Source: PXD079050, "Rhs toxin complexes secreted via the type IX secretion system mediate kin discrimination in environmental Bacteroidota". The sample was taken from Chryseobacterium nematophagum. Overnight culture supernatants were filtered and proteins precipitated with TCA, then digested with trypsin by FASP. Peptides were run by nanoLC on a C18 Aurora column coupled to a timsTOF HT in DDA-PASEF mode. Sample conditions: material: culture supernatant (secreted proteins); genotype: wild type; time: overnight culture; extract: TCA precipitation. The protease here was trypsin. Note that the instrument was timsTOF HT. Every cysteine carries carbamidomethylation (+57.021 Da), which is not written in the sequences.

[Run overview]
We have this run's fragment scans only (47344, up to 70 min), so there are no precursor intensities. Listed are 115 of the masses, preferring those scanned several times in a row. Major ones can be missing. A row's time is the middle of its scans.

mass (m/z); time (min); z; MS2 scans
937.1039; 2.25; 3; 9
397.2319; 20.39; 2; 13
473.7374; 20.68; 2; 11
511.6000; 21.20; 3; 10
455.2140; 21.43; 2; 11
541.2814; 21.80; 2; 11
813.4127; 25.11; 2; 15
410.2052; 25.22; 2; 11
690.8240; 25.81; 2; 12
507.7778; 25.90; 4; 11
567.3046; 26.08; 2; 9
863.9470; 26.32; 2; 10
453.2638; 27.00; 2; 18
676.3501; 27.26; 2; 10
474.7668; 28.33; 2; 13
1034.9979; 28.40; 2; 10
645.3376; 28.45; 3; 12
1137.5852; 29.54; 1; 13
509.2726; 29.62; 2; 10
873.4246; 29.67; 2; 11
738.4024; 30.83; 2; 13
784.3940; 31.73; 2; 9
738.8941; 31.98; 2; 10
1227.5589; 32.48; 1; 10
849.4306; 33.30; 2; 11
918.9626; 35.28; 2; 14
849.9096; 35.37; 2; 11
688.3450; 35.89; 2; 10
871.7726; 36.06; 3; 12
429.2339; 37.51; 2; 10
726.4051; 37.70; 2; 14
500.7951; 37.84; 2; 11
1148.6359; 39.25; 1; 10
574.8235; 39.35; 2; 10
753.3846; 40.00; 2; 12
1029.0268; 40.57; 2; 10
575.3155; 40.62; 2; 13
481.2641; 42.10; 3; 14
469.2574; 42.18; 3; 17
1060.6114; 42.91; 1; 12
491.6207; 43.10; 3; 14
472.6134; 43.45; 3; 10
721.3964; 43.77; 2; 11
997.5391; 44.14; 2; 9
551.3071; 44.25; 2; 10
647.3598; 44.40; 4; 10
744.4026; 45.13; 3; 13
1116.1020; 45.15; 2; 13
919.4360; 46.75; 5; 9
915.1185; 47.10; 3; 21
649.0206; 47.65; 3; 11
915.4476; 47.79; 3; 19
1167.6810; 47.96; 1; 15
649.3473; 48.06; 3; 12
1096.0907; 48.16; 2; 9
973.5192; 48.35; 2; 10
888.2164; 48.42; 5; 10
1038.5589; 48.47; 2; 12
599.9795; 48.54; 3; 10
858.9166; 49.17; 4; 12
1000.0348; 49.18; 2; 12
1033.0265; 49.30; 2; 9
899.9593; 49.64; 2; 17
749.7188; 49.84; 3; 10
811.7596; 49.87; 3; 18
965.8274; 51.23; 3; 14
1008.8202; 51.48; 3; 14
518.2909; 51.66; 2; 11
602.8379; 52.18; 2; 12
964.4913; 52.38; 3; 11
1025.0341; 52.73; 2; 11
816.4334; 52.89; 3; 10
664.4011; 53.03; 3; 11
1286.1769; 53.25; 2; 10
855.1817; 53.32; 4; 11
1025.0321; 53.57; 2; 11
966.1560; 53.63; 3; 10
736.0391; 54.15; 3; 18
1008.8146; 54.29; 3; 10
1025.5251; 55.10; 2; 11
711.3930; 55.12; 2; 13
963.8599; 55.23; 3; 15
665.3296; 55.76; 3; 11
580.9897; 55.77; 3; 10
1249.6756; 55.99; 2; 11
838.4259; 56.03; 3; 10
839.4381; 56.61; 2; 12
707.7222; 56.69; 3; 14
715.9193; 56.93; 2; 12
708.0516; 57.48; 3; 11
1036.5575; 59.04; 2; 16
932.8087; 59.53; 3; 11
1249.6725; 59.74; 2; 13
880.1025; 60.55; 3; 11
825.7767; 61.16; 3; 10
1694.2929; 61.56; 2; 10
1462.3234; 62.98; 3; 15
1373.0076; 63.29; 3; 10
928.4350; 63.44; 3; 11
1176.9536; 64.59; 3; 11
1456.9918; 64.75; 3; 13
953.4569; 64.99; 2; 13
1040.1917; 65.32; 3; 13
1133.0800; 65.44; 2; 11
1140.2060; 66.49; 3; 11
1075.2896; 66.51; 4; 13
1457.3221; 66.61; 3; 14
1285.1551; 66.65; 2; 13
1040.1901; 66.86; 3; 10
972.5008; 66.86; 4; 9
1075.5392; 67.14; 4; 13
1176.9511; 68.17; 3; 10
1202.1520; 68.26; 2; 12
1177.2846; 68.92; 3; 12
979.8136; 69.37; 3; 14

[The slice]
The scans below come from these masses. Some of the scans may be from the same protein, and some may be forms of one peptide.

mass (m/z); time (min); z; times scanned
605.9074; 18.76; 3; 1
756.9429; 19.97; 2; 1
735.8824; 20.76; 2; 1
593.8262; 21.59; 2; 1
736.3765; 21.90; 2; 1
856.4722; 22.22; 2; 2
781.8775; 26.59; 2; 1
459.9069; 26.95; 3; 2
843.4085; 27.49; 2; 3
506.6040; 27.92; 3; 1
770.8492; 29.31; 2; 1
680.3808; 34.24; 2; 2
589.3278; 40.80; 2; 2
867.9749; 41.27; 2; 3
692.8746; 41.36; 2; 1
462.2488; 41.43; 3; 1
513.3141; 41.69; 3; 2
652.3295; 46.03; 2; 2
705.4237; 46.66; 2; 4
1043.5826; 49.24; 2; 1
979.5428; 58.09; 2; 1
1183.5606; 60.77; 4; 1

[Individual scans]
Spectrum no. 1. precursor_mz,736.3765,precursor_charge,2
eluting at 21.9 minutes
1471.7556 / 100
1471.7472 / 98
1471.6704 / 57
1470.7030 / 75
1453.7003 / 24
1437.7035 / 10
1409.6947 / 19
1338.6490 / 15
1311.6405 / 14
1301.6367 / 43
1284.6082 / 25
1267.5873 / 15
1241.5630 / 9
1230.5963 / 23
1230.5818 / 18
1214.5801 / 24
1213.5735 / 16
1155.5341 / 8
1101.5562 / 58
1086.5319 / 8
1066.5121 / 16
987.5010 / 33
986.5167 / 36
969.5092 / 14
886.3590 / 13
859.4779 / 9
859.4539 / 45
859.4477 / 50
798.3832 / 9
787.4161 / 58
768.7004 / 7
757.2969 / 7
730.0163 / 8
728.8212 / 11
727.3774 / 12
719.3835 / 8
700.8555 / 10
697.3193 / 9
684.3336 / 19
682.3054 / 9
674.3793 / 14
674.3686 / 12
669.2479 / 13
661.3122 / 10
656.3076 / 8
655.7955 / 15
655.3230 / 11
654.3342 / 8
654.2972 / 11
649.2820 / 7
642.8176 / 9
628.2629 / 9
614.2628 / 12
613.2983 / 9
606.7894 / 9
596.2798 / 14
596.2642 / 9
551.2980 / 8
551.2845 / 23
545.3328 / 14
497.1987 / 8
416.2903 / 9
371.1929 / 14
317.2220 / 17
Sequence: AVAENQANEQ(+0.98)VVAK
Confidence: secure, 99%
Source protein: DNA-directed RNA polymerase subunit alpha (rpoA, A0A3M7LGB1)
Ions assigned: y3 = 317.2220; b4 = 371.1929; y4 = 416.2903; y5 = 545.3328; y10^2+ = 551.2845; b6-NH3 = 596.2642; y11-H2O^2+ = 606.7894; b6 = 613.2983; y12-NH3^2+ = 642.8176; y6 = 674.3686; b7 = 684.3336; y13^2+ = 700.8555; parent-H2O^2+ = 727.3774; b8 = 798.3832; y8 = 859.4539; y9-H2O = 969.5092; y9 = 987.5010; y10 = 1101.5562; b11 = 1155.5341; y11-NH3 = 1213.5735; y11-NH3 iso1 = 1214.5801; y11 = 1230.5963; y12-NH3 = 1284.6082; y12 = 1301.6367; parent = 1471.7472

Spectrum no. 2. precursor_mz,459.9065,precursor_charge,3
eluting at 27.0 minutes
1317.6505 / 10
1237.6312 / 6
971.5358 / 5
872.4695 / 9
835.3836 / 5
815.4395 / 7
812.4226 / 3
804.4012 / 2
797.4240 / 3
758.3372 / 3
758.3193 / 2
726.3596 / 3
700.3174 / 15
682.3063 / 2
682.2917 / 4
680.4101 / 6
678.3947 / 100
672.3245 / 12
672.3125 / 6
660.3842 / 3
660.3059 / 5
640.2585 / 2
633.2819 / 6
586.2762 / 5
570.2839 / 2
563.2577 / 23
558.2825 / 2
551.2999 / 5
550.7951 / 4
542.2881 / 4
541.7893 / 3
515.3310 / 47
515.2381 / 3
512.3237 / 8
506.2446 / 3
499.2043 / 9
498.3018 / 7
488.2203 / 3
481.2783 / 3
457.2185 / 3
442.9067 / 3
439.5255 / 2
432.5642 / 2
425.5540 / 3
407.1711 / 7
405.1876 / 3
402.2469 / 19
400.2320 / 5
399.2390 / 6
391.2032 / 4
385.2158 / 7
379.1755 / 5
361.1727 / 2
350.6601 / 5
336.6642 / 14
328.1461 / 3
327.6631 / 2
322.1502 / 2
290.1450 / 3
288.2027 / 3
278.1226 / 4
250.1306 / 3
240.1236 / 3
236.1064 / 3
Sequence: no confident match

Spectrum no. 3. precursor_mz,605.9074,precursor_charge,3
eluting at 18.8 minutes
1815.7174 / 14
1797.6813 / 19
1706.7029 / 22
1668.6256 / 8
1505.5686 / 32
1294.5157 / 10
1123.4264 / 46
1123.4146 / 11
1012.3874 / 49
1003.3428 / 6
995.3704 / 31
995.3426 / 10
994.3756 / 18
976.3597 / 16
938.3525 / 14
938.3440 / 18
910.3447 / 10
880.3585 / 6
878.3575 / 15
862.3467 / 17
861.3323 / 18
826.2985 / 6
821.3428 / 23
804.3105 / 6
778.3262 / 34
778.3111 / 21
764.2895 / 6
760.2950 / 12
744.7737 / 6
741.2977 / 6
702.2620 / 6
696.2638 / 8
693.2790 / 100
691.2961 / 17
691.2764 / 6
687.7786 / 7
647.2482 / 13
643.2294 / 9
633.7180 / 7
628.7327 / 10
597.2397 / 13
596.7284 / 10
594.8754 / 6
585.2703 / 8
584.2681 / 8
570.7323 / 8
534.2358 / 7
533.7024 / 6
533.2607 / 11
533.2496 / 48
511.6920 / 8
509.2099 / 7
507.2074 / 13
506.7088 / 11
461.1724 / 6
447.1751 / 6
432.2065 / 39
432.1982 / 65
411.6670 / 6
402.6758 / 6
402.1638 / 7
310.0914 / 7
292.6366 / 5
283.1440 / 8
Sequence: FYNHESCGQCTPCR
Confidence: secure, 99%
Source protein: NADH-quinone oxidoreductase subunit F (nuoF, A0A3M7TES4)
Ions assigned: a2 = 283.1440; y6-H2O^2+ = 402.1638; y3 = 432.2065; y4 = 533.2496; b10-NH3^2+ = 633.7180; b5 = 691.2764; y5 = 693.2790; y11^2+ = 696.2638; y12-NH3^2+ = 744.7737; b6-H2O = 760.2950; b6 = 778.3111; y6-NH3 = 804.3105; y6 = 821.3428; y13-NH3^2+ = 826.2985; y7-NH3 = 861.3323; y7 = 878.3575; a7 = 910.3447; b7 = 938.3440; b8 = 995.3704; b9 = 1123.4264; y12 = 1505.5686; y13 = 1668.6256

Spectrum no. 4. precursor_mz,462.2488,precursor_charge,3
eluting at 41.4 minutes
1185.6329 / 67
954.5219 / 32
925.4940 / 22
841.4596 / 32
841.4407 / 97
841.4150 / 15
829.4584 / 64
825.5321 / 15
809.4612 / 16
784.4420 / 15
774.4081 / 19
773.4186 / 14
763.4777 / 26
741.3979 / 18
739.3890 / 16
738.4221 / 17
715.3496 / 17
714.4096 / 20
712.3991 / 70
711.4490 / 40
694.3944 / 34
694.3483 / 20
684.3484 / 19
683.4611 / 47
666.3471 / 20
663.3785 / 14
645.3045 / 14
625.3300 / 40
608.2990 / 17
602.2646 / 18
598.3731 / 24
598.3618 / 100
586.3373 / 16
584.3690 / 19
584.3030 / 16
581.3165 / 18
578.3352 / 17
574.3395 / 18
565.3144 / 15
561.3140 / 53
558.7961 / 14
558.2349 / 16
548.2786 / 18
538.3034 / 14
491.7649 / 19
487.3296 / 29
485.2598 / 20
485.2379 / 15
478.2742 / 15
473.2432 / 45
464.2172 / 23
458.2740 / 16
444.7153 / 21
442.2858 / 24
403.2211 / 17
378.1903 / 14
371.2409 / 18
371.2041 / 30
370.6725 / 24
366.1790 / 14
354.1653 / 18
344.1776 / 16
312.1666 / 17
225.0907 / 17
Sequence: SLTELEELVHSK
Confidence: probable, 90%
Source protein: DNA-directed RNA polymerase subunit alpha (rpoA, A0A3M7LGB1)
Ions assigned: y3 = 371.2041; y10-NH3^2+ = 584.3030; y6-H2O = 694.3944; y6 = 712.3991; y7 = 841.4407; y8 = 954.5219

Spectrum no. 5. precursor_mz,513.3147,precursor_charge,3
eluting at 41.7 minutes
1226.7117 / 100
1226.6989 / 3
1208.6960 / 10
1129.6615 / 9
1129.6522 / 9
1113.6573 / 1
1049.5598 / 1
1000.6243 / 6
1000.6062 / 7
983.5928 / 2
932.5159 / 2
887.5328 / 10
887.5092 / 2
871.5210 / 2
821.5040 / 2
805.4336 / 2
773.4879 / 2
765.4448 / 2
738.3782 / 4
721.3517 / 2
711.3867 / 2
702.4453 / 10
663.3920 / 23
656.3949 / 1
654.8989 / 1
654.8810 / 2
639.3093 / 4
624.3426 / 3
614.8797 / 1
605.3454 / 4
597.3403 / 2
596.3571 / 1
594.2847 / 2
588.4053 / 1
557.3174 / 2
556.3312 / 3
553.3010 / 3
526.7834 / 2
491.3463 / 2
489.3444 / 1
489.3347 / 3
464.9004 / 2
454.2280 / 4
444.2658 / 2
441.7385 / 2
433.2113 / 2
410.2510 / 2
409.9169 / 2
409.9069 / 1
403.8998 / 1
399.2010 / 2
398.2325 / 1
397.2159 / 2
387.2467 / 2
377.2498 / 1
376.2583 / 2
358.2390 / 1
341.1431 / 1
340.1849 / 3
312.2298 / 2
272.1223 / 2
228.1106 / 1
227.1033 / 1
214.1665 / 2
Sequence: LVVPEINANVLTKK
Confidence: secure, 99%
Source protein: Aspartate-semialdehyde dehydrogenase (asd, A0A3M7LE45)
Ions assigned: int PE = 227.1033; b3 = 312.2298; int PEI = 340.1849; y3-H2O = 358.2390; y3 = 376.2583; y7^2+ = 387.2467; int NANV = 399.2010; y8^2+ = 444.2658; int PEIN = 454.2280; y4 = 489.3347; y10-H2O^2+ = 556.3312; y5 = 588.4053; y11-NH3^2+ = 605.3454; int PEINAN = 639.3093; y12-NH3^2+ = 654.8810; y12^2+ = 663.3920; y6 = 702.4453; b7 = 765.4448; y7 = 773.4879; y8 = 887.5328; b9-H2O = 932.5159; y9-NH3 = 983.5928; y9 = 1000.6062; y10 = 1129.6615; y11-H2O = 1208.6960; y11 = 1226.7117

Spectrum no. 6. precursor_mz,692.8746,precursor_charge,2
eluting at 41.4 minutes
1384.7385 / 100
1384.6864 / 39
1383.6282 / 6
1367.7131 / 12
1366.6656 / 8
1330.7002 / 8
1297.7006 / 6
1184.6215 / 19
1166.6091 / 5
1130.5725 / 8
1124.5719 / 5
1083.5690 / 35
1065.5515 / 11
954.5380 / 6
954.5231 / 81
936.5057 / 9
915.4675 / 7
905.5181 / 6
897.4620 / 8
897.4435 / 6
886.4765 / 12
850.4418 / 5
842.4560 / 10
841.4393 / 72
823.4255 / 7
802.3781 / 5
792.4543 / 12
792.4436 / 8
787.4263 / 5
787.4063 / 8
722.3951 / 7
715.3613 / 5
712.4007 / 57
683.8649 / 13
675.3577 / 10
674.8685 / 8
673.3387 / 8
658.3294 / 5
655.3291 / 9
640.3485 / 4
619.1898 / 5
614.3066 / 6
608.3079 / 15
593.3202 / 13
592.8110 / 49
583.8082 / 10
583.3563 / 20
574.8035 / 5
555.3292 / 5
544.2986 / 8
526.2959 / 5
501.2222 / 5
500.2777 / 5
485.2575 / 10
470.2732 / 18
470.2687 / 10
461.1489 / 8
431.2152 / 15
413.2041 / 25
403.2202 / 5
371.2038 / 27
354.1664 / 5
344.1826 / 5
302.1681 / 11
The same neutral mass as scan 4, in a different charge state and at about the same time. Recurring here: scan 4's y3, y6, y7 and y8.
Sequence: SLTELEELVHSK
Confidence: secure, 99%
Source protein: DNA-directed RNA polymerase subunit alpha (rpoA, A0A3M7LGB1)
Ions assigned: b3 = 302.1681; int LTE = 344.1826; y3 = 371.2038; a4 = 403.2202; b4-H2O = 413.2041; b4 = 431.2152; y4 = 470.2732; int LEEL = 485.2575; int ELEE = 501.2222; b5 = 544.2986; y5 = 583.3563; y10-H2O^2+ = 583.8082; y10^2+ = 592.8110; y11-H2O^2+ = 640.3485; b6-H2O = 655.3291; b6 = 673.3387; parent-H2O^2+ = 683.8649; y6 = 712.4007; b7 = 802.3781; y7-H2O = 823.4255; y7 = 841.4393; b8-H2O = 897.4620; b8 = 915.4675; y8-H2O = 936.5057; y8 = 954.5231; y9-H2O = 1065.5515; y9 = 1083.5690; y10-H2O = 1166.6091; y10 = 1184.6215; y11 = 1297.7006; parent = 1384.7385

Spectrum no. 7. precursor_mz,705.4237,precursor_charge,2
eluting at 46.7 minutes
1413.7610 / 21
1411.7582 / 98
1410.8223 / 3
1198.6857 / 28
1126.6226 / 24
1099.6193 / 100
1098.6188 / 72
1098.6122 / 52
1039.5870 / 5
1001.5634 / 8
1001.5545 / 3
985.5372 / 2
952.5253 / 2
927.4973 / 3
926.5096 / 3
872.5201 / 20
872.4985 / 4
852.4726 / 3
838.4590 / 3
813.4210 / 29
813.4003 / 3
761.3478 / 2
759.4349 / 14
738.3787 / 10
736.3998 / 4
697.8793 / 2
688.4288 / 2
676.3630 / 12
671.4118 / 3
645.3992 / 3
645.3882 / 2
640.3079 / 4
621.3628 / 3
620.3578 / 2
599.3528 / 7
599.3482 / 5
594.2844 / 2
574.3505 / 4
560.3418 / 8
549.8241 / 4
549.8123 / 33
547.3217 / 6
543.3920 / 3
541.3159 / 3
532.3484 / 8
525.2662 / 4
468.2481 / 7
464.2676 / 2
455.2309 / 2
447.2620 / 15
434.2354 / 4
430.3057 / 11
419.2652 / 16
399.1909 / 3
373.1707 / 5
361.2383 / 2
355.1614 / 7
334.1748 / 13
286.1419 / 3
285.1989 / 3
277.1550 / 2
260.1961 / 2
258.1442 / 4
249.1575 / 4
Compared with scan 5, the neutral mass is about 128.09 Da lighter. Moved by the same mass: that scan's y4 to 361.2383 (y3 here), y6 to 574.3505 (y5 here), y7 to 645.3882 (y6 here), y8 to 759.4349 (y7 here), y9 to 872.5201 (y8 here).
Sequence: LVVPEINANVLTK
Confidence: secure, 99%
Source protein: Aspartate-semialdehyde dehydrogenase (asd, A0A3M7LE45)
Ions assigned: y3 = 361.2383; y10^2+ = 549.8123; y5 = 574.3505; y11^2+ = 599.3482; y6 = 645.3882; y7 = 759.4349; y8 = 872.5201; y9 = 1001.5634; y10 = 1098.6122

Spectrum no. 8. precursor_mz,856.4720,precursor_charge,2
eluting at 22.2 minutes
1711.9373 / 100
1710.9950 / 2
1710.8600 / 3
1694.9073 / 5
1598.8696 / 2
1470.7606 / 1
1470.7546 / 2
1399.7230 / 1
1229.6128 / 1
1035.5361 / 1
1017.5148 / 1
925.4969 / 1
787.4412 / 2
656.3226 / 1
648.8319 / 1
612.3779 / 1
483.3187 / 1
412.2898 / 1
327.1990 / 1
Sequence: LKAVAENQANEQVVAK
Confidence: probable, 90%
Source protein: DNA-directed RNA polymerase subunit alpha (rpoA, A0A3M7LGB1)
Ions assigned: b4 = 412.2898; b6 = 612.3779; b12^2+ = 648.8319; y7 = 787.4412; b9 = 925.4969; y11 = 1229.6128; y13 = 1399.7230; y14 = 1470.7546; y15 = 1598.8696; parent = 1711.9373

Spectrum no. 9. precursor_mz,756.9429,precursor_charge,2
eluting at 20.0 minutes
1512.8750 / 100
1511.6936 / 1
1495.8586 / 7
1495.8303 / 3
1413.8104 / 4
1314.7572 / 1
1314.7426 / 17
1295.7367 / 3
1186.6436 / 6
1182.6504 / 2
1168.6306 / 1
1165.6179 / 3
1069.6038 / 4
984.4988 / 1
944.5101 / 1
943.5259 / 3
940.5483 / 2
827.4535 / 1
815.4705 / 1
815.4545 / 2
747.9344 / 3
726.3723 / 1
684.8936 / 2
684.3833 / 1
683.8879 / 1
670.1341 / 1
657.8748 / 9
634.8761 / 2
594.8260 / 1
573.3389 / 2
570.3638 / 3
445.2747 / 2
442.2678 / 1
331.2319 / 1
Sequence: VVKDKQELQNIAK
Confidence: secure, 99%
Source protein: Protease complex subunit PrcB family protein (D1632_14570, A0A3M7L7Q8)
Ions assigned: y3 = 331.2319; b4 = 442.2678; y4 = 445.2747; b5 = 570.3638; y5 = 573.3389; y11^2+ = 657.8748; b12^2+ = 683.8879; b12^2+ iso1 = 684.3833; parent-H2O^2+ = 747.9344; y7 = 815.4545; b7 = 827.4535; b8 = 940.5483; y8 = 943.5259; b10-NH3 = 1165.6179; y10-H2O = 1168.6306; b10 = 1182.6504; y10 = 1186.6436; b11 = 1295.7367; y11 = 1314.7426; y12 = 1413.8104; parent = 1512.8750

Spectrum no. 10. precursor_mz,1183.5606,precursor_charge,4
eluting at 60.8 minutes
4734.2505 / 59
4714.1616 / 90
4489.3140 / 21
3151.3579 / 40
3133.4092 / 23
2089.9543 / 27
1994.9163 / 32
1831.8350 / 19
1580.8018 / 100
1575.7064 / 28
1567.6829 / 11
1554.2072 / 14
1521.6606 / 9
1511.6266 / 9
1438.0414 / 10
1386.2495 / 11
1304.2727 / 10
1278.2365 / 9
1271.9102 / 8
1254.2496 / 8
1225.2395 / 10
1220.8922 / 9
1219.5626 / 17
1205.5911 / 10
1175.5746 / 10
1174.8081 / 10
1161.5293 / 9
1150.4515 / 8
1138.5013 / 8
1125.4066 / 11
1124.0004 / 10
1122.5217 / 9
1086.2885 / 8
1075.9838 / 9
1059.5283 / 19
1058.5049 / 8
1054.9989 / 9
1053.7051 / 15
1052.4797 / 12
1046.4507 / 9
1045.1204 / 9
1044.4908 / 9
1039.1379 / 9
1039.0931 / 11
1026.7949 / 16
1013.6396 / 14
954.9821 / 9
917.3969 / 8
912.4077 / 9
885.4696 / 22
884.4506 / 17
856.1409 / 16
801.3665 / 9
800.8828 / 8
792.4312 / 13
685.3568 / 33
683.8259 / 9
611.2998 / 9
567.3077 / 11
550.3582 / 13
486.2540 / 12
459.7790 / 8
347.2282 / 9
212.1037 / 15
Sequence: no peptide assigned

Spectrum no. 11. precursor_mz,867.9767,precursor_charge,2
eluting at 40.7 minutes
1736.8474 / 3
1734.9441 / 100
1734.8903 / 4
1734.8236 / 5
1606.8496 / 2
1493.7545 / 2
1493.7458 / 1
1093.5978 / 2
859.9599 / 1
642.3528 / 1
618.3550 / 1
Sequence: KILGDDTFNLTATAVR
Confidence: probable, 90%
Source protein: Aspartate-semialdehyde dehydrogenase (asd, A0A3M7LE45)
Ions assigned: y6 = 618.3550; y10 = 1093.5978; y14 = 1493.7545; y15 = 1606.8496; parent = 1734.9441

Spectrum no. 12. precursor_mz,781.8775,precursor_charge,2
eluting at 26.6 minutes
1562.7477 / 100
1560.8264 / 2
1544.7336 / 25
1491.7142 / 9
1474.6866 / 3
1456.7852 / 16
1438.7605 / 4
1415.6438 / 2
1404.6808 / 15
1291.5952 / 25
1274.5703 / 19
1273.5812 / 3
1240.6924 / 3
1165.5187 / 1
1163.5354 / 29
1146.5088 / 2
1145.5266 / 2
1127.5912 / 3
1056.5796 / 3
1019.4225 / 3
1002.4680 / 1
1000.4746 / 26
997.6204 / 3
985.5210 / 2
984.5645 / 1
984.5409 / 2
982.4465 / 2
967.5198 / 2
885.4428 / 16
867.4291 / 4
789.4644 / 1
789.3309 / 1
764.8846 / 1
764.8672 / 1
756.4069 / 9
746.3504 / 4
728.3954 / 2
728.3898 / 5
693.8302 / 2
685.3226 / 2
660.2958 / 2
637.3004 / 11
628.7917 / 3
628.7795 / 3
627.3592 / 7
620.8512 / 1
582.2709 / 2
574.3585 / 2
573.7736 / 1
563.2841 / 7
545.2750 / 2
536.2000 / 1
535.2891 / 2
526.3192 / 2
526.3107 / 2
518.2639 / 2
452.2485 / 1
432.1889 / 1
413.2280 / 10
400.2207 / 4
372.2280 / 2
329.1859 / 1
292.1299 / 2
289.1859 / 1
Sequence: ASIQYDEETLHTR
Confidence: secure, 99%
Source protein: DNA-directed RNA polymerase subunit alpha (rpoA, A0A3M7LGB1)
Ions assigned: int QY = 292.1299; int SIQ = 329.1859; a4 = 372.2280; b4 = 400.2207; y3 = 413.2280; y4 = 526.3107; a5 = 535.2891; int QYDE = 536.2000; b5-H2O = 545.2750; b5 = 563.2841; y9^2+ = 582.2709; y5 = 627.3592; y10-H2O^2+ = 637.3004; b6-H2O = 660.2958; y6 = 756.4069; y7-H2O = 867.4291; y7 = 885.4428; y8 = 1000.4746; y9-H2O = 1145.5266; y9-NH3 = 1146.5088; y9 = 1163.5354; y10-H2O = 1273.5812; y10-NH3 = 1274.5703; y10 = 1291.5952; y11 = 1404.6808; y12-NH3 = 1474.6866; y12 = 1491.7142; parent = 1562.7477

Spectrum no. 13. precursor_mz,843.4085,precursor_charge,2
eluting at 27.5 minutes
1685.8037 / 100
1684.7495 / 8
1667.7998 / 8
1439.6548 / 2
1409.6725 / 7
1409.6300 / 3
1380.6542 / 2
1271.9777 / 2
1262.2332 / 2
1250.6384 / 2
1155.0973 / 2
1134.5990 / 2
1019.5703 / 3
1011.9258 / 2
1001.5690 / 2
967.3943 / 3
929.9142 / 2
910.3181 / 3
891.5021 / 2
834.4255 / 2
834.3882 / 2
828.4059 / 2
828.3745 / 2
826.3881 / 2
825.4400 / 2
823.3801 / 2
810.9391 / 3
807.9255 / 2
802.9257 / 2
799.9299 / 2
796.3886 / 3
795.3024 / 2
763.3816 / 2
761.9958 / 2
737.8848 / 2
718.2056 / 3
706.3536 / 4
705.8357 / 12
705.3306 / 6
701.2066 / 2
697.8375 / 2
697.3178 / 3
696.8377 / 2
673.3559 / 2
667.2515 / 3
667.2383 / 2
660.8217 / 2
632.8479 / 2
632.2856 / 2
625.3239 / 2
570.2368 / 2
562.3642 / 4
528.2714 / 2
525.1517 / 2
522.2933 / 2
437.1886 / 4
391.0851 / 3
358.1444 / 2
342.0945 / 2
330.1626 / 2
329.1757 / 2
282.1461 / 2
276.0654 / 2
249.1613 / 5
Sequence: unidentified

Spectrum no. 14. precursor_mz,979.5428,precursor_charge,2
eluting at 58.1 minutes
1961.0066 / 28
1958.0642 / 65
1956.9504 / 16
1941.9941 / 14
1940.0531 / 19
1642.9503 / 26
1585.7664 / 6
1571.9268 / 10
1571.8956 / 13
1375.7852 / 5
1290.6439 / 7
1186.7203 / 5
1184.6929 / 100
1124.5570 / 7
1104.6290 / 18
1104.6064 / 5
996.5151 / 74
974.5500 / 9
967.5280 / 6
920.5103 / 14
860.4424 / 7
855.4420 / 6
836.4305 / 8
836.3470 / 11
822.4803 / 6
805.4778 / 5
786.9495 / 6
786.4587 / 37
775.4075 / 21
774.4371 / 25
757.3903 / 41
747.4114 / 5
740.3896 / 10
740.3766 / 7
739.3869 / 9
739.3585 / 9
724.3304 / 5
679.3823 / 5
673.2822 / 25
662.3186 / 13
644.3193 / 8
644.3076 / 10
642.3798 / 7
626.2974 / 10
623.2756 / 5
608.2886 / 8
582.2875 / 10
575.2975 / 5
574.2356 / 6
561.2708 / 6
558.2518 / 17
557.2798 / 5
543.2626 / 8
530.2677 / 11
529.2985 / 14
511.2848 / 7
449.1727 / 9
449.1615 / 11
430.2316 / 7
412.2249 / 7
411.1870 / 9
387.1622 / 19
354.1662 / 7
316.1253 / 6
Sequence: SNNAPVGTIAIDSIFTPIK
Confidence: probable, 90%
Source protein: DNA-directed RNA polymerase subunit alpha (rpoA, A0A3M7LGB1)
Ions assigned: b3 = 316.1253; b4 = 387.1622; b7-NH3 = 623.2756; b8-NH3 = 724.3304; y15^2+ = 786.4587; y7 = 805.4778; b9-H2O = 836.4305; y8 = 920.5103; y10 = 1104.6290; y13 = 1375.7852; y15 = 1571.8956; y16 = 1642.9503; parent = 1958.0642
Looks chimeric with: GMATSITIPISIPSTLTGAK (2+), giving b6 = 561.2708; b7 = 662.3186; y8 = 774.4371; b8 = 775.4075; y10 = 974.5500; y12 = 1184.6929

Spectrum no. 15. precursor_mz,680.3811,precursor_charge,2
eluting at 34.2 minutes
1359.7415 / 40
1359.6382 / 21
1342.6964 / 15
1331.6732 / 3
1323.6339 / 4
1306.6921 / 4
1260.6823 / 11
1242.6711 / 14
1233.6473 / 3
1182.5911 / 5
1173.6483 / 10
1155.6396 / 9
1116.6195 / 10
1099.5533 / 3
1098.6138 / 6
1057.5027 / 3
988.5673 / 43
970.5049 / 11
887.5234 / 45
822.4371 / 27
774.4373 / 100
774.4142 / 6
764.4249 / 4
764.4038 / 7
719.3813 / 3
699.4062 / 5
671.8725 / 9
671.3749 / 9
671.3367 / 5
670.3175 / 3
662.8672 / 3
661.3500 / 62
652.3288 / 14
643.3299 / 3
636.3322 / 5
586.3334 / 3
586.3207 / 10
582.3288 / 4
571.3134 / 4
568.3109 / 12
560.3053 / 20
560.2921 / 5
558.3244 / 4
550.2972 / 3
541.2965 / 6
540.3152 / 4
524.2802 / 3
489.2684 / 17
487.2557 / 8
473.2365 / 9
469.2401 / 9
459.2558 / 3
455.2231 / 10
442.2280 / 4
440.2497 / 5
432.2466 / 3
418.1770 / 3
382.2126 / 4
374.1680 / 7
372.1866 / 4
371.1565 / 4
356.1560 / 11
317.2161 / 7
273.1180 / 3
Sequence: VSGQTIITAGDLGK
Confidence: secure, 99%
Source protein: DNA-directed RNA polymerase subunit alpha (rpoA, A0A3M7LGB1)
Ions assigned: int SGQ = 273.1180; y3 = 317.2161; b4 = 372.1866; int SGQT = 374.1680; y4 = 432.2466; b5-H2O = 455.2231; b5 = 473.2365; y5 = 489.2684; a6 = 558.3244; y6 = 560.3053; b6-H2O = 568.3109; b6 = 586.3207; y7 = 661.3500; parent-H2O^2+ = 671.3749; parent-NH3^2+ = 671.8725; b7 = 699.4062; y8 = 774.4373; y9 = 887.5234; y10 = 988.5673; y11-H2O = 1098.6138; y11 = 1116.6195; y12-H2O = 1155.6396; y12 = 1173.6483; y13-H2O = 1242.6711; y13 = 1260.6823

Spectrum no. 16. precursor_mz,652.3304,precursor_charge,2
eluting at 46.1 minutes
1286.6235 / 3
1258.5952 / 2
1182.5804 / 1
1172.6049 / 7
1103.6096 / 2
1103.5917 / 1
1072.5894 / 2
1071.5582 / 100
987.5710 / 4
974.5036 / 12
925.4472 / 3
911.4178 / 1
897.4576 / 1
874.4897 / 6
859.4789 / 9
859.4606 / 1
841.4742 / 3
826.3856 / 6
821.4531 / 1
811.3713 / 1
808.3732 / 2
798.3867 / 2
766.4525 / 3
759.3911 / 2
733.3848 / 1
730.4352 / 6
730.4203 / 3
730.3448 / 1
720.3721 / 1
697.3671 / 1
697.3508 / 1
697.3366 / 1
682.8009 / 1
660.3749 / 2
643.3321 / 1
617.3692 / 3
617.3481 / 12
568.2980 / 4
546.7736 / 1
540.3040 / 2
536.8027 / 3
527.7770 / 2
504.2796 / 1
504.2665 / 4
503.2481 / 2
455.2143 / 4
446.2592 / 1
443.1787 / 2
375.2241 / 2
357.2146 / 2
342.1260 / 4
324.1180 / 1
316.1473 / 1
Sequence: MTPDEILEEVK
Confidence: secure, 99%
Source protein: NADH-quinone oxidoreductase subunit F (nuoF, A0A3M7TES4)
Ions assigned: y3-H2O = 357.2146; y3 = 375.2241; int TPDE = 443.1787; int PDEI = 455.2143; y4 = 504.2665; int PDEIL = 568.2980; y5 = 617.3481; int PDEILE = 697.3366; y6 = 730.4352; y7-H2O = 841.4742; y7 = 859.4789; b8-H2O = 911.4178; y8 = 974.5036; y9 = 1071.5582; y10 = 1172.6049

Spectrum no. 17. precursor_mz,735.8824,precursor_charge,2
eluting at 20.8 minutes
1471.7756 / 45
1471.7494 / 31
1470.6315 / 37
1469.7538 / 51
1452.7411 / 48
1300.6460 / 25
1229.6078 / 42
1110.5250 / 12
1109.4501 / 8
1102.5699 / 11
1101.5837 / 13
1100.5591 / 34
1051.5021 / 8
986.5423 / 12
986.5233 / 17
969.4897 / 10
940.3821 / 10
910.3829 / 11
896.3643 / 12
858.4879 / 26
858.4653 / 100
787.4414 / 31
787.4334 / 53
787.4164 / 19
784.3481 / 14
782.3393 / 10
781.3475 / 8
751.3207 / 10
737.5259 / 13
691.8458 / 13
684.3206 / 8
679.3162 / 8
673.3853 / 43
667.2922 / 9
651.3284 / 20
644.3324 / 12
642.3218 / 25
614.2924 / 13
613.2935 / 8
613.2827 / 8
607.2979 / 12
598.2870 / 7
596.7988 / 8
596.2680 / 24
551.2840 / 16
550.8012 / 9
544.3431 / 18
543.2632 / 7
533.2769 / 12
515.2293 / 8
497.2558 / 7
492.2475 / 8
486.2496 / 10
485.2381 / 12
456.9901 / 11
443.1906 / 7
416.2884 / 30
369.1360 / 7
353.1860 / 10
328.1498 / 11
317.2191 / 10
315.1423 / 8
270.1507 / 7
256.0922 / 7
Against scan 1, the neutral mass is about 0.99 Da lighter. The peaks in common include scan 1's b6, b7, y3 and y4. Shifted by that mass: scan 1's y5 to 544.3431, y6 to 673.3853, y8 to 858.4653, y9 to 986.5233, y10 to 1100.5591.
Sequence: AVAENQANEQVVAK
Confidence: secure, 99%
Source protein: DNA-directed RNA polymerase subunit alpha (rpoA, A0A3M7LGB1)
Ions assigned: y3 = 317.2191; b4-H2O = 353.1860; y4 = 416.2884; int AENQ = 443.1906; b5 = 485.2381; y5 = 544.3431; b6-NH3 = 596.2680; b6 = 613.2935; y12-NH3^2+ = 642.3218; b7-NH3 = 667.2922; y6 = 673.3853; b7 = 684.3206; y13-NH3^2+ = 691.8458; b8-NH3 = 781.3475; y7 = 787.4334; y8 = 858.4653; b9-NH3 = 910.3829; y9-NH3 = 969.4897; y9 = 986.5233; y10 = 1100.5591; y11 = 1229.6078; y12 = 1300.6460

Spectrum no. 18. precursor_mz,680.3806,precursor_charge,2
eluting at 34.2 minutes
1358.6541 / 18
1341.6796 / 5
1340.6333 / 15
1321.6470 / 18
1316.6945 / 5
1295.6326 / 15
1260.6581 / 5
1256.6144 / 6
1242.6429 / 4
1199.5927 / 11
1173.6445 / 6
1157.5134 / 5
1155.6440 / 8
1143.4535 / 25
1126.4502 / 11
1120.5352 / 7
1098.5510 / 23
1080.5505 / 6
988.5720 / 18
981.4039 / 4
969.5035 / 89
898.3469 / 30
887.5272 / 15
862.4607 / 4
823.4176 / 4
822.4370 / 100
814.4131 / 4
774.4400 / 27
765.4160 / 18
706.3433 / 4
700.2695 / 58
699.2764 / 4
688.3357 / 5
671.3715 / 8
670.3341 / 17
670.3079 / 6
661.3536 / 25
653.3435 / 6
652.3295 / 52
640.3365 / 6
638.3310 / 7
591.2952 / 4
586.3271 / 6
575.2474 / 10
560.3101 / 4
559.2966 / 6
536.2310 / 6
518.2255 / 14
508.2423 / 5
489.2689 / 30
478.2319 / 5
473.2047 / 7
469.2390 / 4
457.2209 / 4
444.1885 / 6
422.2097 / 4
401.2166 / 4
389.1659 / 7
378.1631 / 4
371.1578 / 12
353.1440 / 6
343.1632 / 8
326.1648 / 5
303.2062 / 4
The same precursor as scan 15 and at about the same time. The peaks in common include that scan's y5, y6, y7, y8, y9, y10, y12 and y13.
Sequence: VSGQTIITAGDLGK
Confidence: secure, 99%
Source protein: DNA-directed RNA polymerase subunit alpha (rpoA, A0A3M7LGB1)
Ions assigned: y5 = 489.2689; y6 = 560.3101; b6 = 586.3271; y7 = 661.3536; parent-H2O^2+ = 671.3715; y8 = 774.4400; y9 = 887.5272; y10 = 988.5720; y12-H2O = 1155.6440; y12 = 1173.6445; y13 = 1260.6581

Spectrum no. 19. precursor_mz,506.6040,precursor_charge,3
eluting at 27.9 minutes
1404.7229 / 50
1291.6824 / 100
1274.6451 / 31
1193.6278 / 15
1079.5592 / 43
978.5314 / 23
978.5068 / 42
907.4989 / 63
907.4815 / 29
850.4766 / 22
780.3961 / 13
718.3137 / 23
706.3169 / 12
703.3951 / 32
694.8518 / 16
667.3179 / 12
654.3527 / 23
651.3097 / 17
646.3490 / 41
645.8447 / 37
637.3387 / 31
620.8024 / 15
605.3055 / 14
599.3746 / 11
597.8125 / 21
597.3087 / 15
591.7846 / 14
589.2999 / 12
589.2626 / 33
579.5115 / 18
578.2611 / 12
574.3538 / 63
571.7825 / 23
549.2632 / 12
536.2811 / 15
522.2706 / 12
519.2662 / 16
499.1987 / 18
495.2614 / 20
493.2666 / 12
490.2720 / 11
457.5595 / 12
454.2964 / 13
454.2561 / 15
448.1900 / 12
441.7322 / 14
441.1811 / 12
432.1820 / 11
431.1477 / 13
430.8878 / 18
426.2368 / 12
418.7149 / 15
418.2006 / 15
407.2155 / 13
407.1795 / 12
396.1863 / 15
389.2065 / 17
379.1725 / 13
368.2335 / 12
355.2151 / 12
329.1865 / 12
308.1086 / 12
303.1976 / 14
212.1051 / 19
Sequence: INPNTAGFEAEVKK
Confidence: secure, 99%
Source protein: M penetrans family 1 protein (D1631_02170, A0A3M7TBQ2)
Ions assigned: y8^2+ = 454.2561; b5-H2O = 522.2706; y5 = 574.3538; y11^2+ = 597.3087; y11^2+ iso1 = 597.8125; y12-NH3^2+ = 637.3387; y12^2+ = 645.8447; y12^2+ iso1 = 646.3490; b7-NH3 = 651.3097; y6 = 703.3951; y7 = 850.4766; y8 = 907.4815; y9 = 978.5314; y10 = 1079.5592; y11 = 1193.6278; y13 = 1404.7229

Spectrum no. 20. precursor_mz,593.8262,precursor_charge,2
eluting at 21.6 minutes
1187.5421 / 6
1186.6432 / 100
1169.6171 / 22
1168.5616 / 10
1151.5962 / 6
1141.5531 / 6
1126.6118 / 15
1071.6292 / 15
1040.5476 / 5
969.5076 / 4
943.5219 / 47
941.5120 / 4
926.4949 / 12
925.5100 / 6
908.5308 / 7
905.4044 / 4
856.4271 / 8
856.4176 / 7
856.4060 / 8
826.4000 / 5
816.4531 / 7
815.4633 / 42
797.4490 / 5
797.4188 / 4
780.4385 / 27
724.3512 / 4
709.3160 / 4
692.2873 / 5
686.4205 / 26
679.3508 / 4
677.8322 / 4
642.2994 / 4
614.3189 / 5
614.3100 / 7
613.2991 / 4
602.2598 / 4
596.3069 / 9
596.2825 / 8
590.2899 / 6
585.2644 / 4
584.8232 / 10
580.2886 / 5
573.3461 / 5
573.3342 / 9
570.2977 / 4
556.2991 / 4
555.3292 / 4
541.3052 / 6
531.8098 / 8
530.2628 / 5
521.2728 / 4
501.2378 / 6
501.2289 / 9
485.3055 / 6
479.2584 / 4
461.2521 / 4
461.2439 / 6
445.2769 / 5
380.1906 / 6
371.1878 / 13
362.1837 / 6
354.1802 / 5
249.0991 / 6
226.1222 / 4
Relative to scan 9, the neutral mass is about 326.23 Da lighter. Shared peaks include scan 9's y4, y5, y7 and y8. Shifted by that mass: that scan's b7 to 501.2289 (b4 here), b8 to 614.3100 (b5 here), b10 to 856.4176 (b7 here), b11 to 969.5076 (b8 here).
Sequence: DKQELQNIAK
Confidence: secure, 99%
Source protein: Protease complex subunit PrcB family protein (D1632_14570, A0A3M7L7Q8)
Ions assigned: b2-H2O = 226.1222; b3-H2O = 354.1802; y4 = 445.2769; b4 = 501.2289; y5-NH3 = 556.2991; y5 = 573.3342; parent-H2O^2+ = 584.8232; b5-H2O = 596.3069; b5 = 614.3100; y6 = 686.4205; b6-H2O = 724.3512; y7-H2O = 797.4490; y7 = 815.4633; b7 = 856.4176; y8-H2O = 925.5100; y8-NH3 = 926.4949; a8 = 941.5120; y8 = 943.5219; b8 = 969.5076; b9 = 1040.5476; y9 = 1071.6292; parent = 1186.6432

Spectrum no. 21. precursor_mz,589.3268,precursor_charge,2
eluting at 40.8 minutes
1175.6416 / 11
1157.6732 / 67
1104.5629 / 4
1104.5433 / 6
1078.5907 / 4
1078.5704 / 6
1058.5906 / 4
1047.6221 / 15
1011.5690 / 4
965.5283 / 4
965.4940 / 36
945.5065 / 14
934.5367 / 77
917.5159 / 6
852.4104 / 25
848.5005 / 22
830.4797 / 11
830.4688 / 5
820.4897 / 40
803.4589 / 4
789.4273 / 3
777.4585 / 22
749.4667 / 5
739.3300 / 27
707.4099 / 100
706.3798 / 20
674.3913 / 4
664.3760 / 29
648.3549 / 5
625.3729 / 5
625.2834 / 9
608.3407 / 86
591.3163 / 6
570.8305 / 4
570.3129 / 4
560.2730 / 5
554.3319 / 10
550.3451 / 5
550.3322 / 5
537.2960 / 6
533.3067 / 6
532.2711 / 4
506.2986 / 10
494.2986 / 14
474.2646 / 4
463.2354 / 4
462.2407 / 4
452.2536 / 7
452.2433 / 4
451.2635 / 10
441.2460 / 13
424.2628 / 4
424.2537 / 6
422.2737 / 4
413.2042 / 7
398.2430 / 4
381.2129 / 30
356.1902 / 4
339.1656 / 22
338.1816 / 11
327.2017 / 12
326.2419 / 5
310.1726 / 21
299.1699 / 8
Sequence: VILLNSDEFK
Confidence: probable, 90%
Source protein: DNA-directed RNA polymerase subunit alpha (rpoA, A0A3M7LGB1)
Ions assigned: b3 = 326.2419; y5 = 625.2834; y6 = 739.3300; y7 = 852.4104; y8 = 965.4940; y9 = 1078.5704
Looks chimeric with: QINLVNIAYK (2+), giving b3 = 356.1902; y3 = 381.2129; y4 = 494.2986; y5 = 608.3407; y6 = 707.4099; y7 = 820.4897; y8 = 934.5367; y9 = 1047.6221

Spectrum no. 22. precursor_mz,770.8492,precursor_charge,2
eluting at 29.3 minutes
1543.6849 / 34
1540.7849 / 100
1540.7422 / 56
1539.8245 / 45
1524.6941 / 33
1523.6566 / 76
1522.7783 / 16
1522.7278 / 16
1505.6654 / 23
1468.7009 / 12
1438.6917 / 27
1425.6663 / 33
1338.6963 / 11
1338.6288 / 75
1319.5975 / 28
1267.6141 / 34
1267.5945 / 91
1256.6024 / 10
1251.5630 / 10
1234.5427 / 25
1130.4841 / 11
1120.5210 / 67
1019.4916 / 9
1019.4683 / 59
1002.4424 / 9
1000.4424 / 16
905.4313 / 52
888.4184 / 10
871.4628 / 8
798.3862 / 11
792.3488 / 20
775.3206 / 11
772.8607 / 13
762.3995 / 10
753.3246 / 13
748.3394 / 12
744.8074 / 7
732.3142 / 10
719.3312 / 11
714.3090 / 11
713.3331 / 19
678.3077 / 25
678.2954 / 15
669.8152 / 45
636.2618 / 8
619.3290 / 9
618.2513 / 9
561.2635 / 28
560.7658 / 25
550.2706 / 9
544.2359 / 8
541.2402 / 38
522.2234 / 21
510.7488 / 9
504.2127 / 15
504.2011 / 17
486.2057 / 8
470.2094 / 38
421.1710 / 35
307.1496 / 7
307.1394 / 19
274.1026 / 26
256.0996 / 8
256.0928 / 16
Sequence: DSAFTNLNHAYCK
Confidence: secure, 99%
Source protein: Fe-S cluster assembly protein SufD (sufD, A0A3M7LH30)
Ions assigned: b3-H2O = 256.0928; b3 = 274.1026; y2 = 307.1394; b4 = 421.1710; y3 = 470.2094; b5-H2O = 504.2127; b5 = 522.2234; y4 = 541.2402; y9^2+ = 560.7658; y9^2+ iso1 = 561.2635; b6-H2O = 618.2513; b6 = 636.2618; y11^2+ = 669.8152; y5 = 678.3077; y12^2+ = 713.3331; b7-NH3 = 732.3142; y6-NH3 = 775.3206; y6 = 792.3488; y7-NH3 = 888.4184; y7 = 905.4313; b9 = 1000.4424; y8-NH3 = 1002.4424; y8 = 1019.4683; y9 = 1120.5210; b11 = 1234.5427; y10 = 1267.5945; y11 = 1338.6288; y12 = 1425.6663

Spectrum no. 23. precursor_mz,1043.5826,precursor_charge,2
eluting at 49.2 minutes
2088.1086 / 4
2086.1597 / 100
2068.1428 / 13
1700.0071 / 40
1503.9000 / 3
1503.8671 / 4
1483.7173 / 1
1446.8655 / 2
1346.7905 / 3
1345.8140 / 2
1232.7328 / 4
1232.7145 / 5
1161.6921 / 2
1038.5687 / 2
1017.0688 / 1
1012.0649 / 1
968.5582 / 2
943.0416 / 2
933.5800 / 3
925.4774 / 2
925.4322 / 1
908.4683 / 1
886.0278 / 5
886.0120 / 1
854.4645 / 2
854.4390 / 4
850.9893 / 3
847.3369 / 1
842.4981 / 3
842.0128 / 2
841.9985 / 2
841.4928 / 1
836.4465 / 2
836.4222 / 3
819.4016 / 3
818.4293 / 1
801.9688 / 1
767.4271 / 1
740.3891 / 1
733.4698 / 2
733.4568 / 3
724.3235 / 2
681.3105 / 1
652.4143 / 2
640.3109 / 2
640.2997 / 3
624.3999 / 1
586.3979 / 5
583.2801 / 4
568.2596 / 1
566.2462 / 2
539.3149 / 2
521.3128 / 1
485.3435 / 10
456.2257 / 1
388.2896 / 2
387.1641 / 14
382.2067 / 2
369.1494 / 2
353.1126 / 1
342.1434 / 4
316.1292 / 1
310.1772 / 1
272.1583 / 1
Against scan 14, this peptide measures about 128.08 Da heavier. The peaks in common include that scan's b3 and b4. Shifted by that mass: scan 14's y10 to 1232.7328 (y11 here), y13 to 1503.8671 (y14 here), y15 to 1700.0071 (y16 here).
Sequence: SNNAPVGTIAIDSIFTPIKK
Confidence: secure, 99%
Source protein: DNA-directed RNA polymerase subunit alpha (rpoA, A0A3M7LGB1)
Ions assigned: b3 = 316.1292; b4-H2O = 369.1494; int NAPV = 382.2067; b4 = 387.1641; y3 = 388.2896; y4 = 485.3435; b6-NH3 = 566.2462; b6 = 583.2801; y5 = 586.3979; b7 = 640.2997; b8-NH3 = 724.3235; y6 = 733.4568; y15^2+ = 801.9688; b9-H2O = 836.4222; y16-H2O^2+ = 841.4928; y16-NH3^2+ = 841.9985; y16-NH3^2+ iso1 = 842.4981; b9 = 854.4390; y17^2+ = 886.0278; b10 = 925.4774; y8 = 933.5800; y18^2+ = 943.0416; b11 = 1038.5687; y10 = 1161.6921; y11 = 1232.7328; y12 = 1345.8140; y13 = 1446.8655; b15-NH3 = 1483.7173; y14 = 1503.8671; y16 = 1700.0071; parent = 2086.1597

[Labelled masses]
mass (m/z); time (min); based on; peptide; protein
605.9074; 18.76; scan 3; FYNHESCGQCTPCR; nuoF
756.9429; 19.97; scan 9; VVKDKQELQNIAK; Protease complex subunit PrcB family protein (A0A3M7L7Q8)
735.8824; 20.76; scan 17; AVAENQANEQVVAK; rpoA
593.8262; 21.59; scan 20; DKQELQNIAK; Protease complex subunit PrcB family protein (A0A3M7L7Q8)
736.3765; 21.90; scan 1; AVAENQANEQ(+0.98)VVAK; rpoA
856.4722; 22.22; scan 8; LKAVAENQANEQVVAK; rpoA
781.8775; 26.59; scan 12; ASIQYDEETLHTR; rpoA
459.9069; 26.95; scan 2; unknown; -
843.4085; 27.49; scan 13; unknown; -
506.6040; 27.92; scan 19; INPNTAGFEAEVKK; M penetrans family 1 protein (A0A3M7TBQ2)
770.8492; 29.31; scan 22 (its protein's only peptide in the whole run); DSAFTNLNHAYCK; sufD (rests on one peptide)
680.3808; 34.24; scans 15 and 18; VSGQTIITAGDLGK; rpoA
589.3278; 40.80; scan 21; VILLNSDEFK; rpoA
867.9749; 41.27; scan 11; KILGDDTFNLTATAVR; asd
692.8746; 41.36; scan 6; SLTELEELVHSK; rpoA
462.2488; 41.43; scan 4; SLTELEELVHSK; rpoA
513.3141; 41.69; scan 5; LVVPEINANVLTKK; asd
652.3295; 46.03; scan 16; MTPDEILEEVK; nuoF
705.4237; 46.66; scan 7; LVVPEINANVLTK; asd
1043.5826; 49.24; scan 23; SNNAPVGTIAIDSIFTPIKK; rpoA
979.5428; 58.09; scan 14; SNNAPVGTIAIDSIFTPIK; rpoA
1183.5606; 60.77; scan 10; unknown; -

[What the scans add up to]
- Scans 1, 4, 6, 8, 12, 14, 15, 17, 18, 21 and 23: 8 peptides of DNA-directed RNA polymerase subunit alpha (rpoA, A0A3M7LGB1). These scans cover residues 12-21, 88-117, 160-179, 242-254 and 303-314 of its 331 residues.
- Scans 3 and 16: 2 peptides of NADH-quinone oxidoreductase subunit F (nuoF, A0A3M7TES4). These scans cover residues 36-46 and 348-361 of its 452 residues.
- Scans 5, 7 and 11: 3 peptides of Aspartate-semialdehyde dehydrogenase (asd, A0A3M7LE45). These scans cover residues 104-117 and 213-228 of its 330 residues.
- Scans 9 and 20: 2 peptides of Protease complex subunit PrcB family protein (D1632_14570, A0A3M7L7Q8). These scans cover residues 48-60 of its 152 residues.